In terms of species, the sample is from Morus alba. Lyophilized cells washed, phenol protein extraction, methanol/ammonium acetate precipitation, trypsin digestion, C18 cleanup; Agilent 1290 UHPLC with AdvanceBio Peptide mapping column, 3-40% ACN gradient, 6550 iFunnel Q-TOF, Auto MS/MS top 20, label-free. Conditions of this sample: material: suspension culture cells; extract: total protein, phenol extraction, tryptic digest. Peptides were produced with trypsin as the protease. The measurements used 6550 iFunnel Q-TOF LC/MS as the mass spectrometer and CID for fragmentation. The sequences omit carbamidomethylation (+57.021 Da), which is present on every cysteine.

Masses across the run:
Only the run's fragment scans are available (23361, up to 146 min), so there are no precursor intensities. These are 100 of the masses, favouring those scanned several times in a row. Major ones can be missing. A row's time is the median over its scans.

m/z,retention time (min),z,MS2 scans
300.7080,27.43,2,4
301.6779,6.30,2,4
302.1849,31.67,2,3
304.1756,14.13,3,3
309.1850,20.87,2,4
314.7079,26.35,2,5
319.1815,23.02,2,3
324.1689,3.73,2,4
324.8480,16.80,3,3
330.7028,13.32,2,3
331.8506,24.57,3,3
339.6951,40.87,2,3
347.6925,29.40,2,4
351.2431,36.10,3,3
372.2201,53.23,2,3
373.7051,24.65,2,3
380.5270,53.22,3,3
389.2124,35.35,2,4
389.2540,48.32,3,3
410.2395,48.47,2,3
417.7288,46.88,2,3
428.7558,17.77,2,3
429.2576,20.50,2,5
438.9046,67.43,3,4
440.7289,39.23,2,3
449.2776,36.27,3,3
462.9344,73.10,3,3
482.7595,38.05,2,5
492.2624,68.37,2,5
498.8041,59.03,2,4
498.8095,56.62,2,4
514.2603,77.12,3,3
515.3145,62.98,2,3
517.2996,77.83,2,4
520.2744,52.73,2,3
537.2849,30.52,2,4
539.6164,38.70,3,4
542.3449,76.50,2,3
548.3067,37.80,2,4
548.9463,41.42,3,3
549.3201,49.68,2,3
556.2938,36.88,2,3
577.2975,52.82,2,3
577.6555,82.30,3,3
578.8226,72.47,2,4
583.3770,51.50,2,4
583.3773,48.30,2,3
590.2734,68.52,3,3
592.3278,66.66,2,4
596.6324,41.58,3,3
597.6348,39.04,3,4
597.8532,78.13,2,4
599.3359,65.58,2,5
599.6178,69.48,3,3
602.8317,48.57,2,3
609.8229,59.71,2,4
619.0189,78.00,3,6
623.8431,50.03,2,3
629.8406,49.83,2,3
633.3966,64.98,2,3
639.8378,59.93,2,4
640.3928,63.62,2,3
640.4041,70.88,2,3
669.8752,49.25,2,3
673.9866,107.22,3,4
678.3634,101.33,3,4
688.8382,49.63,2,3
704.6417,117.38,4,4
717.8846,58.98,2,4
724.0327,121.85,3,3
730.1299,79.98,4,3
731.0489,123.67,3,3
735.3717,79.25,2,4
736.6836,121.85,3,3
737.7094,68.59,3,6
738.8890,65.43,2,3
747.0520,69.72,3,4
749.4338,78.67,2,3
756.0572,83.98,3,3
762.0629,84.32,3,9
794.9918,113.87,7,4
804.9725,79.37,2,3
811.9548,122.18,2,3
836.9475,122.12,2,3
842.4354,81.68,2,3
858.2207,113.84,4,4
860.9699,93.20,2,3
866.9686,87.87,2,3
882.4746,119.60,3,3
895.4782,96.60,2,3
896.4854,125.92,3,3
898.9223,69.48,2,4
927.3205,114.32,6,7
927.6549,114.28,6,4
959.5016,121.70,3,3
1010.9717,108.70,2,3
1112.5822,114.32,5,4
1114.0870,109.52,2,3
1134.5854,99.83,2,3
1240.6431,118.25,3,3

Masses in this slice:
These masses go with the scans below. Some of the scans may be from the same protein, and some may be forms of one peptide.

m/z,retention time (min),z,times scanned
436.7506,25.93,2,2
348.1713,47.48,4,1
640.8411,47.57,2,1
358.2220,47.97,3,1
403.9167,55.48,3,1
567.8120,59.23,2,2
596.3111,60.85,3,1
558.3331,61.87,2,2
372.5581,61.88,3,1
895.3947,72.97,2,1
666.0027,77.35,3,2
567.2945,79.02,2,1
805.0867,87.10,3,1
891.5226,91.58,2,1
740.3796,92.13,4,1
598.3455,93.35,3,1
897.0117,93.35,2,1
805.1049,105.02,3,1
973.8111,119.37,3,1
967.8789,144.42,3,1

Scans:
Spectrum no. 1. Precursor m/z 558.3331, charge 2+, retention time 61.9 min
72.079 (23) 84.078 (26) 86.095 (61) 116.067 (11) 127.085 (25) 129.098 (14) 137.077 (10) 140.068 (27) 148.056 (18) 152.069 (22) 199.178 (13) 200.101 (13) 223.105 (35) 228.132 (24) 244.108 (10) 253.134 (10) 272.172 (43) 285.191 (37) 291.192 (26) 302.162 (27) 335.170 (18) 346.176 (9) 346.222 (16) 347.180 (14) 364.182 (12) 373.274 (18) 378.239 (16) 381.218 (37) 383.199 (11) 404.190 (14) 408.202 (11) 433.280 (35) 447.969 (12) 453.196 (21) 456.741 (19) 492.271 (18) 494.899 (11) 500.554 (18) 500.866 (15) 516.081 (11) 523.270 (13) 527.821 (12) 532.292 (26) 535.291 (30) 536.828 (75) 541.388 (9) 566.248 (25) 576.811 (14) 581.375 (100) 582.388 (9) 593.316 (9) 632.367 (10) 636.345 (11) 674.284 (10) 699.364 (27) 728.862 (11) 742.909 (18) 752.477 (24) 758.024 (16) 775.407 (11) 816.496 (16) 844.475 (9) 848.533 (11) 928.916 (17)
Best match: YSLK[Carbamyl]PLVPR
Confidence in the match: fairly high, 90%
Could also be: nothing close
Identified fragments: 72.08 [immonium V]; 86.10 [immonium L/I]; 223.11 [a2]; 272.17 [y2]; 291.19 [y5^2]; 346.18 [b3-18]; 364.18 [b3]; 433.28 [y7^2]; 535.29 [b4]; 581.38 [y5]; 752.48 [y6]; 848.53 [y7-17]

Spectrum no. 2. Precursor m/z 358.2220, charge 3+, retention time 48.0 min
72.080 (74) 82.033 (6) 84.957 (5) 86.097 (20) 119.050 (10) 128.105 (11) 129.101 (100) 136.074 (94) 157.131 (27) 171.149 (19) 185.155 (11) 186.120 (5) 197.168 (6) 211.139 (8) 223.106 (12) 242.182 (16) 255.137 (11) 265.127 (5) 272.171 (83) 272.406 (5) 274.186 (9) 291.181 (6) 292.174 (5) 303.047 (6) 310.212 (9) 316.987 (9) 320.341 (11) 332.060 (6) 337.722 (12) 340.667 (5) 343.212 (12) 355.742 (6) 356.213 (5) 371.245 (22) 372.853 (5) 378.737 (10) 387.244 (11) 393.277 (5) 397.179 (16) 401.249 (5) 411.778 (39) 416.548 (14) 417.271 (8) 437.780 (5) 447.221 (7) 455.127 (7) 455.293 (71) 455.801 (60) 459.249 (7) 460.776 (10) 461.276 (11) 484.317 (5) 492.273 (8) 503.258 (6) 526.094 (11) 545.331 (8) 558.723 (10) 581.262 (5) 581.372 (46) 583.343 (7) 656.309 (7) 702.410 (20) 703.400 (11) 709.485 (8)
Relative to scan 1, this peptide measures about 43.01 Da lighter. Recurring here: scan 1's y2 and y5. Moved by the same mass, divided by the ion's charge: scan 1's b4 to 492.27, y6 to 709.49, y7^2 to 411.78.
Best match: YSLKPLVPR
Confidence in the match: high, 99%
Could also be: nothing close
Identified fragments: 72.08 [immonium V]; 86.10 [immonium L/I]; 136.07 [immonium Y]; 186.12 [y3^2]; 223.11 [a2]; 242.18 [int. LK]; 272.17 [y2]; 310.21 [int. PLV]; 371.25 [y3]; 401.25 [b7^2]; 411.78 [y7^2]; 455.29 [y8^2]; 484.32 [y4]; 492.27 [b4]; 581.37 [y5]; 702.41 [b6]; 709.49 [y6]

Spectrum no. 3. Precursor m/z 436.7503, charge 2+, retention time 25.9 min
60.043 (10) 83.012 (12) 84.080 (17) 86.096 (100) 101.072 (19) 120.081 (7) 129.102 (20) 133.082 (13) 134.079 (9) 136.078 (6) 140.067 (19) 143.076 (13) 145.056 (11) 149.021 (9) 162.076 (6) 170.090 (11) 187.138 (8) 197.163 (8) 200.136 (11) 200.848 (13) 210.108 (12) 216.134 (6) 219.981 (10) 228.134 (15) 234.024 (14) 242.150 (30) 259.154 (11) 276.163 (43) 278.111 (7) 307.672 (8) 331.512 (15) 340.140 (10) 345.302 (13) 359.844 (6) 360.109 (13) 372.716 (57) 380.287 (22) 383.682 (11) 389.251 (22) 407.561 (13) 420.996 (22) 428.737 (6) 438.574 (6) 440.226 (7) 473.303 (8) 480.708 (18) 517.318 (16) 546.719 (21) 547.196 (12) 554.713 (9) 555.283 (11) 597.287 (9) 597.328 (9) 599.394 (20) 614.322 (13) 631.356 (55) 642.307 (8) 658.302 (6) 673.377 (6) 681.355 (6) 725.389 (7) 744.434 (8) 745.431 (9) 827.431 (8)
Best match: AAVNQLTR
Confidence in the match: fairly high, 90%
Could also be: nothing close
Identified fragments: 86.10 [immonium L/I]; 101.07 [immonium Q]; 242.15 [b3]; 259.15 [y4^2]; 276.16 [y2]; 307.67 [y5-17^2]; 389.25 [y3]; 517.32 [y4]; 597.33 [b6]; 614.32 [y5-17]; 631.36 [y5]; 681.36 [b7-17]

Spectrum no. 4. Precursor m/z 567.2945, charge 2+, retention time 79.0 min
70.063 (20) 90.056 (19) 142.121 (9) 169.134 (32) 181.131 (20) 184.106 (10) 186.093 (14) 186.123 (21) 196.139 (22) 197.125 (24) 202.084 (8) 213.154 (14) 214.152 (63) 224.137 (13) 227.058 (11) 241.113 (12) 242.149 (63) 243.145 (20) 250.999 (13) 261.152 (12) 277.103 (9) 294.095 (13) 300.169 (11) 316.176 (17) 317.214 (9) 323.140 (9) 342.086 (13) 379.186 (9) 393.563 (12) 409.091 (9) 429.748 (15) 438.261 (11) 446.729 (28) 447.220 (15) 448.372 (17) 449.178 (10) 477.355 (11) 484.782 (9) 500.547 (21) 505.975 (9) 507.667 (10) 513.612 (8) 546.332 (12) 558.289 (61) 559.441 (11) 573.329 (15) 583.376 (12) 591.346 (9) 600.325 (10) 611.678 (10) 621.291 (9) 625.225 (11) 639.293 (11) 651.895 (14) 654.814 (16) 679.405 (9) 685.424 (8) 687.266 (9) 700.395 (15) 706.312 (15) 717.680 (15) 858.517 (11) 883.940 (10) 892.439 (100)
Best match: QLPGVLALDDA and a sodium ion in place of a proton (+21.982 Da), position not fixed by the fragments
Confidence in the match: fairly high, 90%
Could also be: nothing close
Identified fragments: 70.06 [immonium P]; 90.06 [y1]; 214.15 [a2]; 224.14 [b2-18]; 242.15 [b2]; 342.09 [y3]; 558.29 [p-18^2]; 591.35 [b6-17]; 621.29 [y6-18]; 639.29 [y6]; 679.41 [b7]; 892.44 [y9]

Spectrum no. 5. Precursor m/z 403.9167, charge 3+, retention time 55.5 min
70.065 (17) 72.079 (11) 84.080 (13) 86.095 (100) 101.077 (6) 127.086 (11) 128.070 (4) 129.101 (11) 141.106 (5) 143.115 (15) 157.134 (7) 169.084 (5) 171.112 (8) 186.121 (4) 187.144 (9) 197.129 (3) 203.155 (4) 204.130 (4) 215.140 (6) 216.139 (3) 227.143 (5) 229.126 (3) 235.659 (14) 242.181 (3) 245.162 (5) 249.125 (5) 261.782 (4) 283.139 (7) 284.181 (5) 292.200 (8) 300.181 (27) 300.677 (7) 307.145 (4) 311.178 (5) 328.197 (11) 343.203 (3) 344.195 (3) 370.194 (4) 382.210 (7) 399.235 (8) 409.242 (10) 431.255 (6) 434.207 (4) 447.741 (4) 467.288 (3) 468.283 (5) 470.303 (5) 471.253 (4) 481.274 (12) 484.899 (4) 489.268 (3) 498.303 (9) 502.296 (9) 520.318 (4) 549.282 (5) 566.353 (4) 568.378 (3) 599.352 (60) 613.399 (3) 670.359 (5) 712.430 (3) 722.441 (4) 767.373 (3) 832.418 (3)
Best match: AVGK[Carbamyl]VLPALNGK
Confidence in the match: fairly high, 85%
Could also be: nothing close
Identified fragments: 70.07 [immonium P]; 72.08 [immonium V]; 84.08 [immonium K-17]; 86.10 [immonium L/I]; 129.10 [y1-18]; 143.12 [a2]; 171.11 [b2]; 300.18 [y6^2]; 328.20 [int. VGK[Carbamyl]]; 382.21 [b4-17]; 399.24 [b4]; 431.26 [y4]; 481.27 [b5-17]; 498.30 [b5]; 502.30 [y5]; 520.32 [y10^2]; 599.35 [y6]; 712.43 [y7]

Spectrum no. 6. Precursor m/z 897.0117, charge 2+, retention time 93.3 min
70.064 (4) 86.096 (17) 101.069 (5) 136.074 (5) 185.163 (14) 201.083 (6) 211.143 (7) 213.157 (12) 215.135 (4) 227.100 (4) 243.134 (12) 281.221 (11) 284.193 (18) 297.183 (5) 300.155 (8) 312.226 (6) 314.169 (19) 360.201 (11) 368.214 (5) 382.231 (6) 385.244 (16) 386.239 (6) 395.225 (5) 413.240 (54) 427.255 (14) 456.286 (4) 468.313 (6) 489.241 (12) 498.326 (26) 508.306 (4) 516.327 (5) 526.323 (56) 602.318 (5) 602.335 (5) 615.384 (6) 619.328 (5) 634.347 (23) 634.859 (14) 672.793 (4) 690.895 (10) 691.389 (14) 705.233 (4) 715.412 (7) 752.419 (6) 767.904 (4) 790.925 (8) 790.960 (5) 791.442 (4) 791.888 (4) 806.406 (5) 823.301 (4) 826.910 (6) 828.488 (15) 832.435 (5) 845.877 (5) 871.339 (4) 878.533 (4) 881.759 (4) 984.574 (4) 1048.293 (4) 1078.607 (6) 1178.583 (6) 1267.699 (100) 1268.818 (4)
Best match: LVAELPEGGVLLLENAR
Confidence in the match: high, 99%
Could also be: nothing close
Identified fragments: 70.06 [immonium P]; 86.10 [immonium L/I]; 185.16 [a2]; 211.14 [int. LP]; 213.16 [b2]; 227.10 [int. PE]; 243.13 [int. EL]; 284.19 [b3]; 300.16 [int. VAE]; 314.17 [int. AEL]; 360.20 [y3]; 385.24 [a4]; 395.23 [b4-18]; 413.24 [b4]; 489.24 [y4]; 498.33 [a5]; 508.31 [b5-18]; 526.32 [b5]; 602.32 [y5]; 634.35 [y12^2]; 690.90 [y13^2]; 715.41 [y6]; 752.42 [b7]; 790.93 [y15^2]; 791.44 [b8-18]; 828.49 [y7]; 984.57 [y9]; 1078.61 [b11]; 1267.70 [y12]

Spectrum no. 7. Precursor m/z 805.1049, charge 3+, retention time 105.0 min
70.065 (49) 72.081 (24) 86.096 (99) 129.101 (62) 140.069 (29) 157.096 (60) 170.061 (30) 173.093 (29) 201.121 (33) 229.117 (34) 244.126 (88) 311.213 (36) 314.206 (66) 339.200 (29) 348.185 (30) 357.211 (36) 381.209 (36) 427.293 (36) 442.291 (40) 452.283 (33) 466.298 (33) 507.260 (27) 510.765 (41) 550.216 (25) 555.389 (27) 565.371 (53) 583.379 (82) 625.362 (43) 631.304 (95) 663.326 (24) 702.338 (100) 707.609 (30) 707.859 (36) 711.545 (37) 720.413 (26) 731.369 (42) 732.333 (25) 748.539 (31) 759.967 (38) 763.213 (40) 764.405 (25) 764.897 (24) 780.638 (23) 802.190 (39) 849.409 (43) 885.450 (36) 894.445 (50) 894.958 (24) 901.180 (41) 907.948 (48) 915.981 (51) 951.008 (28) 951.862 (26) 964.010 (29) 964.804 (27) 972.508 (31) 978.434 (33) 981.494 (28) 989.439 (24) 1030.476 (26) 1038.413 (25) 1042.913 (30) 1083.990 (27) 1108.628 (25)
Best match: GVSILLPTDVVIADK[Carbamyl]FAPDANSK
Confidence in the match: very low, 35%
Could also be: nothing close
Identified fragments: 70.07 [immonium P]; 72.08 [immonium V]; 86.10 [immonium L/I]; 129.10 [a2]; 157.10 [b2]; 201.12 [int. SI]; 244.13 [b3]; 314.21 [int. SIL]; 339.20 [b4-18]; 348.19 [y3]; 357.21 [b4]; 427.29 [int. SILL]; 452.28 [b5-18]; 510.77 [y9^2]; 555.39 [a6]; 565.37 [b6-18]; 583.38 [b6]; 631.30 [y6]; 702.34 [y7]; 849.41 [y8]; 915.98 [y17^2]; 964.01 [y18-17^2]; 972.51 [y18^2]

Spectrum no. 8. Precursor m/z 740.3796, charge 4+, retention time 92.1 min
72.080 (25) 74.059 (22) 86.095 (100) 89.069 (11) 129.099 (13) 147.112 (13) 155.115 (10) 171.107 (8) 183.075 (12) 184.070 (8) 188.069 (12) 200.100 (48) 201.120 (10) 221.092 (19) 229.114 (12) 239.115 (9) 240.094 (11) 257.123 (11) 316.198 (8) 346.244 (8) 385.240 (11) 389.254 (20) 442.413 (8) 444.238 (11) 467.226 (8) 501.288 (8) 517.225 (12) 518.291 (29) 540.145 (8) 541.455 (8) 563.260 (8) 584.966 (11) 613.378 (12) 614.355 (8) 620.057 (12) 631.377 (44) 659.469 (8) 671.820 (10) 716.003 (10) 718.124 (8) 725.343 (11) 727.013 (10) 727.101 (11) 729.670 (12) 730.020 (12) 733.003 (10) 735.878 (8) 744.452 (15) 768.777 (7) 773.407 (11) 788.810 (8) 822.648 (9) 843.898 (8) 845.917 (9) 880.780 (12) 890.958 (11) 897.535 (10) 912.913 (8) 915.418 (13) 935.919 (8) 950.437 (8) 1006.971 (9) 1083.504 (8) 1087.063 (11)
Best match: AQGYSVGSSLVEEDKYDLATTLLEK[Carbamyl]AK
Confidence in the match: low, 40%
Could also be: nothing close
Identified fragments: 72.08 [immonium V]; 74.06 [y1^2]; 86.10 [immonium L/I]; 147.11 [y1]; 183.08 [b2-17]; 200.10 [b2]; 201.12 [y2-17]; 221.09 [int. GY]; 239.12 [b3-18]; 240.09 [b3-17]; 257.12 [b3]; 316.20 [y5^2]; 389.25 [y3]; 518.29 [y4]; 613.38 [y5-18]; 614.36 [y5-17]; 631.38 [y5]; 735.88 [p-18^4]; 744.45 [y6]; 890.96 [y15^2]; 950.44 [b10]; 1006.97 [b19^2]

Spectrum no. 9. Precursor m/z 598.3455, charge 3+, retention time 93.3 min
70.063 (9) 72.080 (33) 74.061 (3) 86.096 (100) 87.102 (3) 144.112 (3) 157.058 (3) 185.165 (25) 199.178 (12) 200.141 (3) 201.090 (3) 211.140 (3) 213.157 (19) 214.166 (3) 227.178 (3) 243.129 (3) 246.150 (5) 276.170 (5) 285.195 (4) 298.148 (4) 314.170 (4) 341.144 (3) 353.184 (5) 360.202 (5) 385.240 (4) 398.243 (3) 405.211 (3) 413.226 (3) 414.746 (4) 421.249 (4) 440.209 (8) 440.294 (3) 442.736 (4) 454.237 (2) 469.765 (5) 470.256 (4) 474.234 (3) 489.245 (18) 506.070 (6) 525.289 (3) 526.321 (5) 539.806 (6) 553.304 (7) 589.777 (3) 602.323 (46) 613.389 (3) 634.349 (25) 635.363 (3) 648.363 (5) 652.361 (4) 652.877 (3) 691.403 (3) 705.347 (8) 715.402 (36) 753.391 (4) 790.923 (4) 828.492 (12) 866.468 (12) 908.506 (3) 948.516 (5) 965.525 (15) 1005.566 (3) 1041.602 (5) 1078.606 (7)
Same neutral mass as scan 6, at another charge and at about the same time. The peaks in common include scan 6's b11, y3, y4, y5, y6, y7, y12^2 and y15^2.
Best match: LVAELPEGGVLLLENAR
Confidence in the match: high, 99%
Could also be: nothing close
Identified fragments: 70.06 [immonium P]; 72.08 [immonium V]; 86.10 [immonium L/I]; 185.17 [a2]; 213.16 [b2]; 246.15 [y2]; 314.17 [int. AEL]; 341.14 [int. PEGG]; 360.20 [y3]; 414.75 [y7^2]; 440.21 [int. PEGGV]; 470.26 [int. LLEN]; 489.25 [y4]; 526.32 [b5]; 602.32 [y5]; 634.35 [y12^2]; 715.40 [y6]; 790.92 [y15^2]; 828.49 [y7]; 866.47 [b9]; 965.53 [b10]; 1041.60 [y10]; 1078.61 [b11]

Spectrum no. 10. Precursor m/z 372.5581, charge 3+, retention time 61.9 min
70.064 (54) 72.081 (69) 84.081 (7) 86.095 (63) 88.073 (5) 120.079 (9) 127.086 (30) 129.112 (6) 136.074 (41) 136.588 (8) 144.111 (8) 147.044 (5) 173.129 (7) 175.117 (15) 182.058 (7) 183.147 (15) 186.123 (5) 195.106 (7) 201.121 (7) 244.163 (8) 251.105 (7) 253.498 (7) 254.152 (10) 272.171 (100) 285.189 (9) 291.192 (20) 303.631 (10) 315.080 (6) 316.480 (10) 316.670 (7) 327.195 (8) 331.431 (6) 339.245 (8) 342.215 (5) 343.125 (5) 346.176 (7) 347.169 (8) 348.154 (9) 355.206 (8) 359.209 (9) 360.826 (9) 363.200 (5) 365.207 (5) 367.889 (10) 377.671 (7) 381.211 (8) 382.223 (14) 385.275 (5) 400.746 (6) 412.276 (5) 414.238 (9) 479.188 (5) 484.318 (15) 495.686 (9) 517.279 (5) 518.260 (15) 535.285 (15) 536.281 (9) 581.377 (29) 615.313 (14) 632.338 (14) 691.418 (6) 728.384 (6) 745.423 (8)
Same neutral mass as scan 1, in a different charge state and at about the same time. Recurring here: scan 1's b4, y2, y5 and y5^2.
Best match: YSLK[Carbamyl]PLVPR
Confidence in the match: fairly high, 90%
Could also be: nothing close
Identified fragments: 70.06 [immonium P]; 72.08 [immonium V]; 86.10 [immonium L/I]; 129.11 [immonium R]; 136.07 [immonium Y]; 136.59 [y2^2]; 173.13 [int. SL-28]; 175.12 [y1]; 186.12 [y3^2]; 201.12 [int. SL]; 251.11 [b2]; 272.17 [y2]; 285.19 [int. LK[Carbamyl]]; 291.19 [y5^2]; 316.67 [b5^2]; 346.18 [b3-18]; 414.24 [b7-17^2]; 484.32 [y4]; 517.28 [b4-18]; 518.26 [b4-17]; 535.29 [b4]; 581.38 [y5]; 615.31 [b5-17]; 632.34 [b5]; 728.38 [b6-17]; 745.42 [b6]

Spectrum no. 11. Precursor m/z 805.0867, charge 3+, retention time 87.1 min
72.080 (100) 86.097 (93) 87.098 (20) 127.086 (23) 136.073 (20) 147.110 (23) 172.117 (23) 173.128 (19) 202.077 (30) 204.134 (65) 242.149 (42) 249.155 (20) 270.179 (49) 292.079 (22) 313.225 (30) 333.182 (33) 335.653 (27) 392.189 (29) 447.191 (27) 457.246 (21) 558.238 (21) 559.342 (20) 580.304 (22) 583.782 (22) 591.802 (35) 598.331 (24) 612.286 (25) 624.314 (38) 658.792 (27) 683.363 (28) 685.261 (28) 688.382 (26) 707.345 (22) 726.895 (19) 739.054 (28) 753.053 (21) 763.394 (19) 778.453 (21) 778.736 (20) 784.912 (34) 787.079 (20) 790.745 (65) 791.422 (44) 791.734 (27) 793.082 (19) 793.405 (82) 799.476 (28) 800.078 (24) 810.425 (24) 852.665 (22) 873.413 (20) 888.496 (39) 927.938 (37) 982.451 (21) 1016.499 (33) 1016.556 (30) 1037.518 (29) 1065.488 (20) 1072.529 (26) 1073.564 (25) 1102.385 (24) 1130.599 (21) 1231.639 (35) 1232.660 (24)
Best match: VGLADK[Carbamyl]MSHISTGGGASLELLEGK
Confidence in the match: medium, 80%
Could also be: nothing close
Identified fragments: 72.08 [immonium V]; 86.10 [immonium L/I]; 87.10 [immonium L/I+i]; 147.11 [y1]; 204.13 [y2]; 242.15 [int. GLA]; 270.18 [b3]; 559.34 [y5]; 591.80 [b11^2]; 688.38 [y6]; 753.05 [y22^3]; 784.91 [y16^2]; 888.50 [y8]; 927.94 [b19^2]; 1016.56 [y10]; 1072.53 [y21^2]; 1073.56 [y11]; 1130.60 [y12]; 1231.64 [y13]

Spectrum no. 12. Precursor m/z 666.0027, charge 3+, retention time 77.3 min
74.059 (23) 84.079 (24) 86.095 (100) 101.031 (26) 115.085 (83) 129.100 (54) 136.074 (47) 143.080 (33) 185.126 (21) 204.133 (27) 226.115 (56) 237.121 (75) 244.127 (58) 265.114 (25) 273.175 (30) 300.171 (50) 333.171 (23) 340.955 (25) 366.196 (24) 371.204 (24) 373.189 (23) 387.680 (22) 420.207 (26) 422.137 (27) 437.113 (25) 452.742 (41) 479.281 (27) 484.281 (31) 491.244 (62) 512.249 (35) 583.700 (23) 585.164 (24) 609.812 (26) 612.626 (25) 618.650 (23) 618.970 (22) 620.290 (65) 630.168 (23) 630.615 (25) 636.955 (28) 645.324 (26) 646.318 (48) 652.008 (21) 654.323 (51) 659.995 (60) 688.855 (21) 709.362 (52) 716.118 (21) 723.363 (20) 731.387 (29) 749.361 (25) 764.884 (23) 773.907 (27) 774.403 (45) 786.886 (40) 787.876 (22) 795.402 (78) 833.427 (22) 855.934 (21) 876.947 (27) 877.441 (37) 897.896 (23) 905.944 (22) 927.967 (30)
Best match: AATYEEIKDAIK[Carbamyl]EASEGK
Confidence in the match: medium, 65%
Could also be: AATYEEIK[Carbamyl]DAIKEASEGK (very low, 25%)
The peaks do not settle the modification site.
Identified fragments, taking the likeliest candidate: 74.06 [y1^2]; 84.08 [immonium K-17]; 86.10 [immonium L/I]; 115.09 [a2]; 129.10 [y1-18]; 136.07 [immonium Y]; 143.08 [b2]; 185.13 [int. AI]; 204.13 [y2]; 226.12 [b3-18]; 237.12 [y5-18^2]; 244.13 [b3]; 333.17 [y3]; 387.68 [y7-17^2]; 420.21 [y4]; 452.74 [y8^2]; 491.24 [y5]; 609.81 [y11^2]; 620.29 [y6]; 660.00 [p-18^3]; 688.86 [b12^2]; 786.89 [y14-17^2]; 795.40 [y14^2]; 876.95 [y15^2]; 877.44 [y15^2+i]

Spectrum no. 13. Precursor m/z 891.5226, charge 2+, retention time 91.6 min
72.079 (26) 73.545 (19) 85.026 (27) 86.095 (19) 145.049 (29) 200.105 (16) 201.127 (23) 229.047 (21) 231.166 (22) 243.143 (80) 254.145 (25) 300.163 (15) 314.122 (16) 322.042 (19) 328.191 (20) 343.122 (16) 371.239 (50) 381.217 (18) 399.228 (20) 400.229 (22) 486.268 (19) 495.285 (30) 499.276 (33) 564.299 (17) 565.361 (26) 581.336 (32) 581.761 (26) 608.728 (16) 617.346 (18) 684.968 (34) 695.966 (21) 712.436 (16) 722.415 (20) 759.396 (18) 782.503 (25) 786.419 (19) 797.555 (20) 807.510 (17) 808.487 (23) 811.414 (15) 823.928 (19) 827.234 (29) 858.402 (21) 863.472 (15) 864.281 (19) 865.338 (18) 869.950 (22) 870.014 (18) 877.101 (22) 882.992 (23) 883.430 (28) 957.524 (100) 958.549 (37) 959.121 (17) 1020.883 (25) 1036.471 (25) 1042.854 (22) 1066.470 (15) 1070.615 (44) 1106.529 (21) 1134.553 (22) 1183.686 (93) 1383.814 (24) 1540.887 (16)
Best match: AK[Carbamyl]GVSILLPTDVVIADK
Confidence in the match: low, 40%
Could also be: nothing close
Identified fragments: 72.08 [immonium V]; 86.10 [immonium L/I]; 243.14 [b2]; 300.16 [b3]; 371.24 [a4]; 381.22 [b4-18]; 399.23 [b4]; 486.27 [b5]; 581.34 [b6-18]; 712.44 [b7]; 807.51 [b8-18]; 808.49 [b8-17]; 882.99 [p-17^2]; 957.52 [y9]; 1070.62 [y10]; 1183.69 [y11]; 1383.81 [y13]

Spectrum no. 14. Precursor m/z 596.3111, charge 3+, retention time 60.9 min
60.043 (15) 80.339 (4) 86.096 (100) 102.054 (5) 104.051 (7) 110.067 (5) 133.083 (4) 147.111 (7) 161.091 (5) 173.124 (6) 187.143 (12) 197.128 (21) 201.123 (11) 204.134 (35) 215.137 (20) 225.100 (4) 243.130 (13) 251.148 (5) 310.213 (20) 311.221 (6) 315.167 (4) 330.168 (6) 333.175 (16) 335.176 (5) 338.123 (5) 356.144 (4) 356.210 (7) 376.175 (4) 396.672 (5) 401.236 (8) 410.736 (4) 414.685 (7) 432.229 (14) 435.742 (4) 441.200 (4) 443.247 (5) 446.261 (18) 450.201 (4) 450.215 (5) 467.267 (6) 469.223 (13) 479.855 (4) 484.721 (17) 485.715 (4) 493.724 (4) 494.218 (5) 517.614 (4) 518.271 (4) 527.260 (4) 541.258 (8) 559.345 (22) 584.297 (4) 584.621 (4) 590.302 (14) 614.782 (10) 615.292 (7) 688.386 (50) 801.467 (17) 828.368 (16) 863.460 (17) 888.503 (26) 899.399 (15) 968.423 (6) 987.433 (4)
Best match: MSHISTGGGASLELLEGK
Confidence in the match: fairly high, 90%
Could also be: nothing close
Identified fragments: 60.04 [immonium S]; 86.10 [immonium L/I]; 102.05 [immonium E]; 104.05 [immonium M]; 147.11 [y1]; 201.12 [int. IS]; 204.13 [y2]; 225.10 [int. SH]; 251.15 [int. HI]; 315.17 [y3-18]; 333.18 [y3]; 338.12 [b3-18]; 356.14 [b3]; 401.24 [y7^2]; 414.69 [b9^2]; 435.74 [y8-18^2]; 441.20 [b10-18^2]; 443.25 [int. SLEL]; 446.26 [y4]; 450.20 [b10^2]; 469.22 [b4]; 484.72 [b11-18^2]; 493.72 [b11^2]; 541.26 [b12-18^2]; 559.35 [y5]; 590.30 [p-18^3]; 614.78 [b13^2]; 688.39 [y6]; 801.47 [y7]; 828.37 [b9]; 888.50 [y8]; 899.40 [b10]; 968.42 [b11-18]

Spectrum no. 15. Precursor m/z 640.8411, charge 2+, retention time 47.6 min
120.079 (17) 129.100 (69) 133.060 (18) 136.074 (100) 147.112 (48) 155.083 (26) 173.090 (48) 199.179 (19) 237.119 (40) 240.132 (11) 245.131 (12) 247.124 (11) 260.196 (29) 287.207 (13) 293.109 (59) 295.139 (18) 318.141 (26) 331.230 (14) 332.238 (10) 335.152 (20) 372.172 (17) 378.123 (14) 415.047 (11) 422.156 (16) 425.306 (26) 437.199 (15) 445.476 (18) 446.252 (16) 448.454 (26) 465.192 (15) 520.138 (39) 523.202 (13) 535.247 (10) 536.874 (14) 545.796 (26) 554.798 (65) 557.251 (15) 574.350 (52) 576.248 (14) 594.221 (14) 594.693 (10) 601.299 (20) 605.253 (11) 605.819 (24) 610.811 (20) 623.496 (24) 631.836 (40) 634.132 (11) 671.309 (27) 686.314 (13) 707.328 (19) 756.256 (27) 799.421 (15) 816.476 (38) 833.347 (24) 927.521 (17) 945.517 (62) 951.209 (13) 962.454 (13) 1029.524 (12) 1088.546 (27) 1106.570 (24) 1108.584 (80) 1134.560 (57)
Best match: ATYEEIKDAIK
Confidence in the match: high, 99%
Could also be: nothing close
Identified fragments: 129.10 [y1-18]; 136.07 [immonium Y]; 147.11 [y1]; 155.08 [b2-18]; 173.09 [b2]; 260.20 [y2]; 293.11 [int. YE]; 318.14 [b3-18]; 331.23 [y3]; 372.17 [int. EEI]; 422.16 [int. YEE]; 437.20 [a4]; 446.25 [y4]; 465.19 [b4]; 523.20 [int. TYEE]; 545.80 [y9-18^2]; 554.80 [y9^2]; 574.35 [y5]; 631.84 [p-18^2]; 707.33 [b6]; 816.48 [y7]; 927.52 [y8-18]; 945.52 [y8]; 1106.57 [a10]; 1108.58 [y9]; 1134.56 [b10]

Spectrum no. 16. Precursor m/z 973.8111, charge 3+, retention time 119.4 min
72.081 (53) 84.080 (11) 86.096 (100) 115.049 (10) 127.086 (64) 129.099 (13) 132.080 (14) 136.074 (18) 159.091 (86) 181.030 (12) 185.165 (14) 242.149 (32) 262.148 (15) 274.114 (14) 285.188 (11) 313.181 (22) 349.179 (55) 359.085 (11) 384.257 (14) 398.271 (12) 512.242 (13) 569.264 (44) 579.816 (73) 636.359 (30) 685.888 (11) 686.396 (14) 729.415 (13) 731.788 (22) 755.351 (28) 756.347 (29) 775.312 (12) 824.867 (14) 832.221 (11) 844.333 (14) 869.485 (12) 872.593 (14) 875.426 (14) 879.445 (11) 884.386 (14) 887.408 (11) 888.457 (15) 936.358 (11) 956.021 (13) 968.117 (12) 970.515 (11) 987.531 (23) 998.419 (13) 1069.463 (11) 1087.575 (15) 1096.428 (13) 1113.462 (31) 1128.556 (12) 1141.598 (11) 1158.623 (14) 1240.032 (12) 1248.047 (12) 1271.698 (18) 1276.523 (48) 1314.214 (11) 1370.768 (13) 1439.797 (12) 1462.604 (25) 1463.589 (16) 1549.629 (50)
Best match: AGIALNSNFVK[Carbamyl]LVSWYDNEWGYSSR
Confidence in the match: fairly high, 90%
Could also be: nothing close
Identified fragments: 72.08 [immonium V]; 86.10 [immonium L/I]; 136.07 [immonium Y]; 159.09 [immonium W]; 242.15 [b3]; 262.15 [y2]; 313.18 [b4]; 349.18 [y3]; 384.26 [int. VK[Carbamyl]L]; 512.24 [y4]; 569.26 [y5]; 579.82 [b11^2]; 636.36 [b12^2]; 685.89 [b13^2]; 729.42 [b14^2]; 755.35 [y6]; 775.31 [y12^2]; 824.87 [y13^2]; 884.39 [y7]; 888.46 [b9]; 968.12 [p-17^3]; 970.52 [b10-17]; 987.53 [b10]; 998.42 [y8]; 1096.43 [y9-17]; 1113.46 [y9]; 1141.60 [b11-17]; 1158.62 [b11]; 1271.70 [b12]; 1276.52 [y10]; 1370.77 [b13]; 1439.80 [b14-18]; 1462.60 [y11]; 1549.63 [y12]

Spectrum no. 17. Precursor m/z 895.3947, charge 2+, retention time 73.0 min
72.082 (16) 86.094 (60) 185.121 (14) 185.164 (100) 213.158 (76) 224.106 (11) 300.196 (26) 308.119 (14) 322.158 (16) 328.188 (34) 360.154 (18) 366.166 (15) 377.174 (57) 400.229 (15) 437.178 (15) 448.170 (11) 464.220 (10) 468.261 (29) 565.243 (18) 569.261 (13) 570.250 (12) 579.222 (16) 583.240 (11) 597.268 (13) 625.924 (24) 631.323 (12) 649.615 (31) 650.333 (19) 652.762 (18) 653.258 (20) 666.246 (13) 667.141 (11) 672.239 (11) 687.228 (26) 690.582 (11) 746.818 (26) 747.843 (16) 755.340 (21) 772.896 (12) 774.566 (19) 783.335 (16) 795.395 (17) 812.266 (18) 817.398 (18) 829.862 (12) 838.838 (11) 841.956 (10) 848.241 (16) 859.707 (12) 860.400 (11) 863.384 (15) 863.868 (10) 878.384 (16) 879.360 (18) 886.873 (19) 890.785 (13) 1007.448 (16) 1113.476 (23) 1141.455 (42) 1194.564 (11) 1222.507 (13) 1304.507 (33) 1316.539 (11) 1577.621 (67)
Best match: LVSWYDNEWGYSS[Formyl]R
Confidence in the match: low, 45%
Could also be: LVSWYDNEWGYS[Formyl]SR (low, 45%)
The peaks do not settle the modification site.
Identified fragments, taking the likeliest candidate: 72.08 [immonium V]; 86.09 [immonium L/I]; 185.16 [a2]; 213.16 [b2]; 300.20 [b3]; 360.15 [y3-17]; 377.17 [y3]; 437.18 [int. SWY]; 468.26 [b4-18]; 597.27 [y5]; 631.32 [b5-18]; 652.76 [y10^2]; 653.26 [y10^2+i]; 783.34 [y6]; 829.86 [y13-18^2]; 838.84 [y13^2]; 860.40 [b7-18]; 878.38 [b7]; 886.87 [p-17^2]; 1007.45 [b8]; 1141.46 [y9]; 1304.51 [y10]; 1577.62 [y12]

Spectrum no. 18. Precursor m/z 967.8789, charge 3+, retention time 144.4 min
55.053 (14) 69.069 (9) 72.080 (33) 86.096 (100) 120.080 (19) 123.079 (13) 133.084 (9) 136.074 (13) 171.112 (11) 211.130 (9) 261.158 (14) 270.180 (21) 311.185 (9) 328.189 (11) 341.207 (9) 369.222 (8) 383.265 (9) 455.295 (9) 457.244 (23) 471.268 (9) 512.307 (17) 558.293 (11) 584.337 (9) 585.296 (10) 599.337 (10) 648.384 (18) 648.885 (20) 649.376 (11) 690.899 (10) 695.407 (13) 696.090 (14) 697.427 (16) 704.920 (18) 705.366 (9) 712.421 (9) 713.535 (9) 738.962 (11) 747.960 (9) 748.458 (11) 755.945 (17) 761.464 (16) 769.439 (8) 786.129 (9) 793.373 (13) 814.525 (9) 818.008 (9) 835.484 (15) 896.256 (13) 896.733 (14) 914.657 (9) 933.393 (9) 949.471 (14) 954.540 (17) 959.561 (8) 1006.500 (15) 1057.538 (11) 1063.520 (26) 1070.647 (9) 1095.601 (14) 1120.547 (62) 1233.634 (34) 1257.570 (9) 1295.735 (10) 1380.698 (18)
Best match: IGVIESLLEKVNLLFLGGGMIFTFYK
Confidence in the match: high, 99%
Could also be: nothing close
Identified fragments: 72.08 [immonium V]; 86.10 [immonium L/I]; 120.08 [immonium F]; 136.07 [immonium Y]; 171.11 [b2]; 261.16 [int. LF]; 270.18 [b3]; 383.27 [b4]; 455.30 [int. KVNL]; 457.24 [y3]; 512.31 [b5]; 558.29 [y4]; 599.34 [b6]; 648.38 [b12^2]; 648.89 [b12^2+i]; 704.92 [b13^2]; 705.37 [y5]; 712.42 [b7]; 761.46 [b14^2]; 949.47 [y7]; 954.54 [b9]; 1006.50 [y8]; 1063.52 [y9]; 1095.60 [y19^2]; 1120.55 [y10]; 1233.63 [y11]; 1295.74 [b12]; 1380.70 [y12]

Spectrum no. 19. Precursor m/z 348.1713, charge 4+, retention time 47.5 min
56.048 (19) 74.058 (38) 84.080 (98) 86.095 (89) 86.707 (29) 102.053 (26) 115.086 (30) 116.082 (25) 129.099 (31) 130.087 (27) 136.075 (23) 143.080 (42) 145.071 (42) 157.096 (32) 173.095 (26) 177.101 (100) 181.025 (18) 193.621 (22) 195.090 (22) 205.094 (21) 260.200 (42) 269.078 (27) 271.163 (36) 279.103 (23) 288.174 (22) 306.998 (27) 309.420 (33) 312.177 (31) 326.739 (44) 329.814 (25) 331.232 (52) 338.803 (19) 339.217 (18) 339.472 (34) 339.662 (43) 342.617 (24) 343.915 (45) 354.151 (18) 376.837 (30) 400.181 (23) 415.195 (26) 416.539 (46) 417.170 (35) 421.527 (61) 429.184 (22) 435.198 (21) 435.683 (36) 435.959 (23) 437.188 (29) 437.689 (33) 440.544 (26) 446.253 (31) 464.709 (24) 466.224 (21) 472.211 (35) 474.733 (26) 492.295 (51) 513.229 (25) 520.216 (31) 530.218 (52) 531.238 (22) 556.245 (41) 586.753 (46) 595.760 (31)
Best match: unknown

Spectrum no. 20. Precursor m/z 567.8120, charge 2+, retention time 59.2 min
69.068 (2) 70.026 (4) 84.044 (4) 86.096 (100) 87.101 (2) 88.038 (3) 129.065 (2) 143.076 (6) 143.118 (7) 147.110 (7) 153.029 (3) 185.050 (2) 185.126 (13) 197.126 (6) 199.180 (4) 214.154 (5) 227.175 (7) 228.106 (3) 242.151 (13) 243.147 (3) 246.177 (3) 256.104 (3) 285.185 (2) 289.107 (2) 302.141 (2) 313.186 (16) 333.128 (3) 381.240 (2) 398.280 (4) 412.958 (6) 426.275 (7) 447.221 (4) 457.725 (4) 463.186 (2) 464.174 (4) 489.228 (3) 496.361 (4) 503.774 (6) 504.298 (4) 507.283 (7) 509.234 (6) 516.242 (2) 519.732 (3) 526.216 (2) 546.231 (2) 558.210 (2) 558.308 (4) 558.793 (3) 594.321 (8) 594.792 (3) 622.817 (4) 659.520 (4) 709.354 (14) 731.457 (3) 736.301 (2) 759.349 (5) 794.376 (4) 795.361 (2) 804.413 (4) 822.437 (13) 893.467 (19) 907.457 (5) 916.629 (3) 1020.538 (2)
Best match: AGIALN[Deamidated]SNFVK
Confidence in the match: high, 99%
Could also be: nothing close
Identified fragments: 86.10 [immonium L/I]; 129.07 [b2]; 147.11 [y1]; 185.13 [int. IA]; 214.15 [a3]; 242.15 [b3]; 246.18 [y2]; 313.19 [b4]; 426.28 [b5]; 464.17 [int. N[Deamidated]SNF]; 503.77 [y9^2]; 507.28 [y4]; 594.32 [y5]; 709.35 [y6]; 804.41 [y7-18]; 822.44 [y7]; 893.47 [y8]

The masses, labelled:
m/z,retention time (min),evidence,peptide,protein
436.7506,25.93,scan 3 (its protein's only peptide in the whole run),AAVNQLTR,Tropinone reductase-like protein (W9QFZ8) (rests on one peptide)
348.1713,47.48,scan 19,unknown,-
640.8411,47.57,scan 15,ATYEEIKDAIK,Glyceraldehyde-3-phosphate dehydrogenase (W9RTC6)
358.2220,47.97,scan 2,YSLKPLVPR,Phosphoglycerate kinase (W9QWX1)
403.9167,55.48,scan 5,AVGK[Carbamyl]VLPALNGK,Glyceraldehyde-3-phosphate dehydrogenase (W9RTC6)
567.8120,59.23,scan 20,AGIALN[Deamidated]SNFVK,Glyceraldehyde-3-phosphate dehydrogenase (W9RTC6)
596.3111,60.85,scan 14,MSHISTGGGASLELLEGK,Phosphoglycerate kinase (W9QWX1)
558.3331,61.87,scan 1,YSLK[Carbamyl]PLVPR,Phosphoglycerate kinase (W9QWX1)
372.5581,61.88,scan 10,YSLK[Carbamyl]PLVPR,Phosphoglycerate kinase (W9QWX1)
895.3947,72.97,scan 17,LVSWYDNEWGYSS[Formyl]R (site uncertain),Glyceraldehyde-3-phosphate dehydrogenase (W9RTC6)
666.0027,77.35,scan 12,AATYEEIKDAIK[Carbamyl]EASEGK (site uncertain),Glyceraldehyde-3-phosphate dehydrogenase (W9RTC6)
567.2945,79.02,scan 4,"QLPGVLALDDA plus a sodium ion in place of a proton (+21.982 Da), site not determined",Phosphoglycerate kinase (W9QWX1)
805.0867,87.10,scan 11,VGLADK[Carbamyl]MSHISTGGGASLELLEGK (uncertain),"Phosphoglycerate kinase (W9QWX1), if the peptide is right"
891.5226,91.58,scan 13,AK[Carbamyl]GVSILLPTDVVIADK (only a guess),"Phosphoglycerate kinase (W9QWX1), if the peptide is right"
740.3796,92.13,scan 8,AQGYSVGSSLVEEDKYDLATTLLEK[Carbamyl]AK (only a guess),"Phosphoglycerate kinase (W9QWX1), if the peptide is right"
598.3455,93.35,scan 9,LVAELPEGGVLLLENAR,Phosphoglycerate kinase (W9QWX1)
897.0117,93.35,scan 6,LVAELPEGGVLLLENAR,Phosphoglycerate kinase (W9QWX1)
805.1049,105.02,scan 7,GVSILLPTDVVIADK[Carbamyl]FAPDANSK (only a guess),"Phosphoglycerate kinase (W9QWX1), if the peptide is right"
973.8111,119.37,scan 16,AGIALNSNFVK[Carbamyl]LVSWYDNEWGYSSR,Glyceraldehyde-3-phosphate dehydrogenase (W9RTC6)
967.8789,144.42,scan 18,IGVIESLLEKVNLLFLGGGMIFTFYK,Phosphoglycerate kinase (W9QWX1)

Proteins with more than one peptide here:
- Scans 1, 2, 4, 6, 9, 10, 14 and 18: 5 peptides of Phosphoglycerate kinase (L484_003013, W9QWX1, Morus notabilis). These scans cover residues 75-83, 106-122, 207-232 and 373-401 of its 401 residues. Scans 7, 8, 11 and 13 may belong here too.
- Scans 5, 12, 15, 16, 17 and 20: 6 peptides of Glyceraldehyde-3-phosphate dehydrogenase (L484_006727, W9RTC6, Morus notabilis). These scans cover residues 221-232, 257-274 and 304-328 of its 341 residues.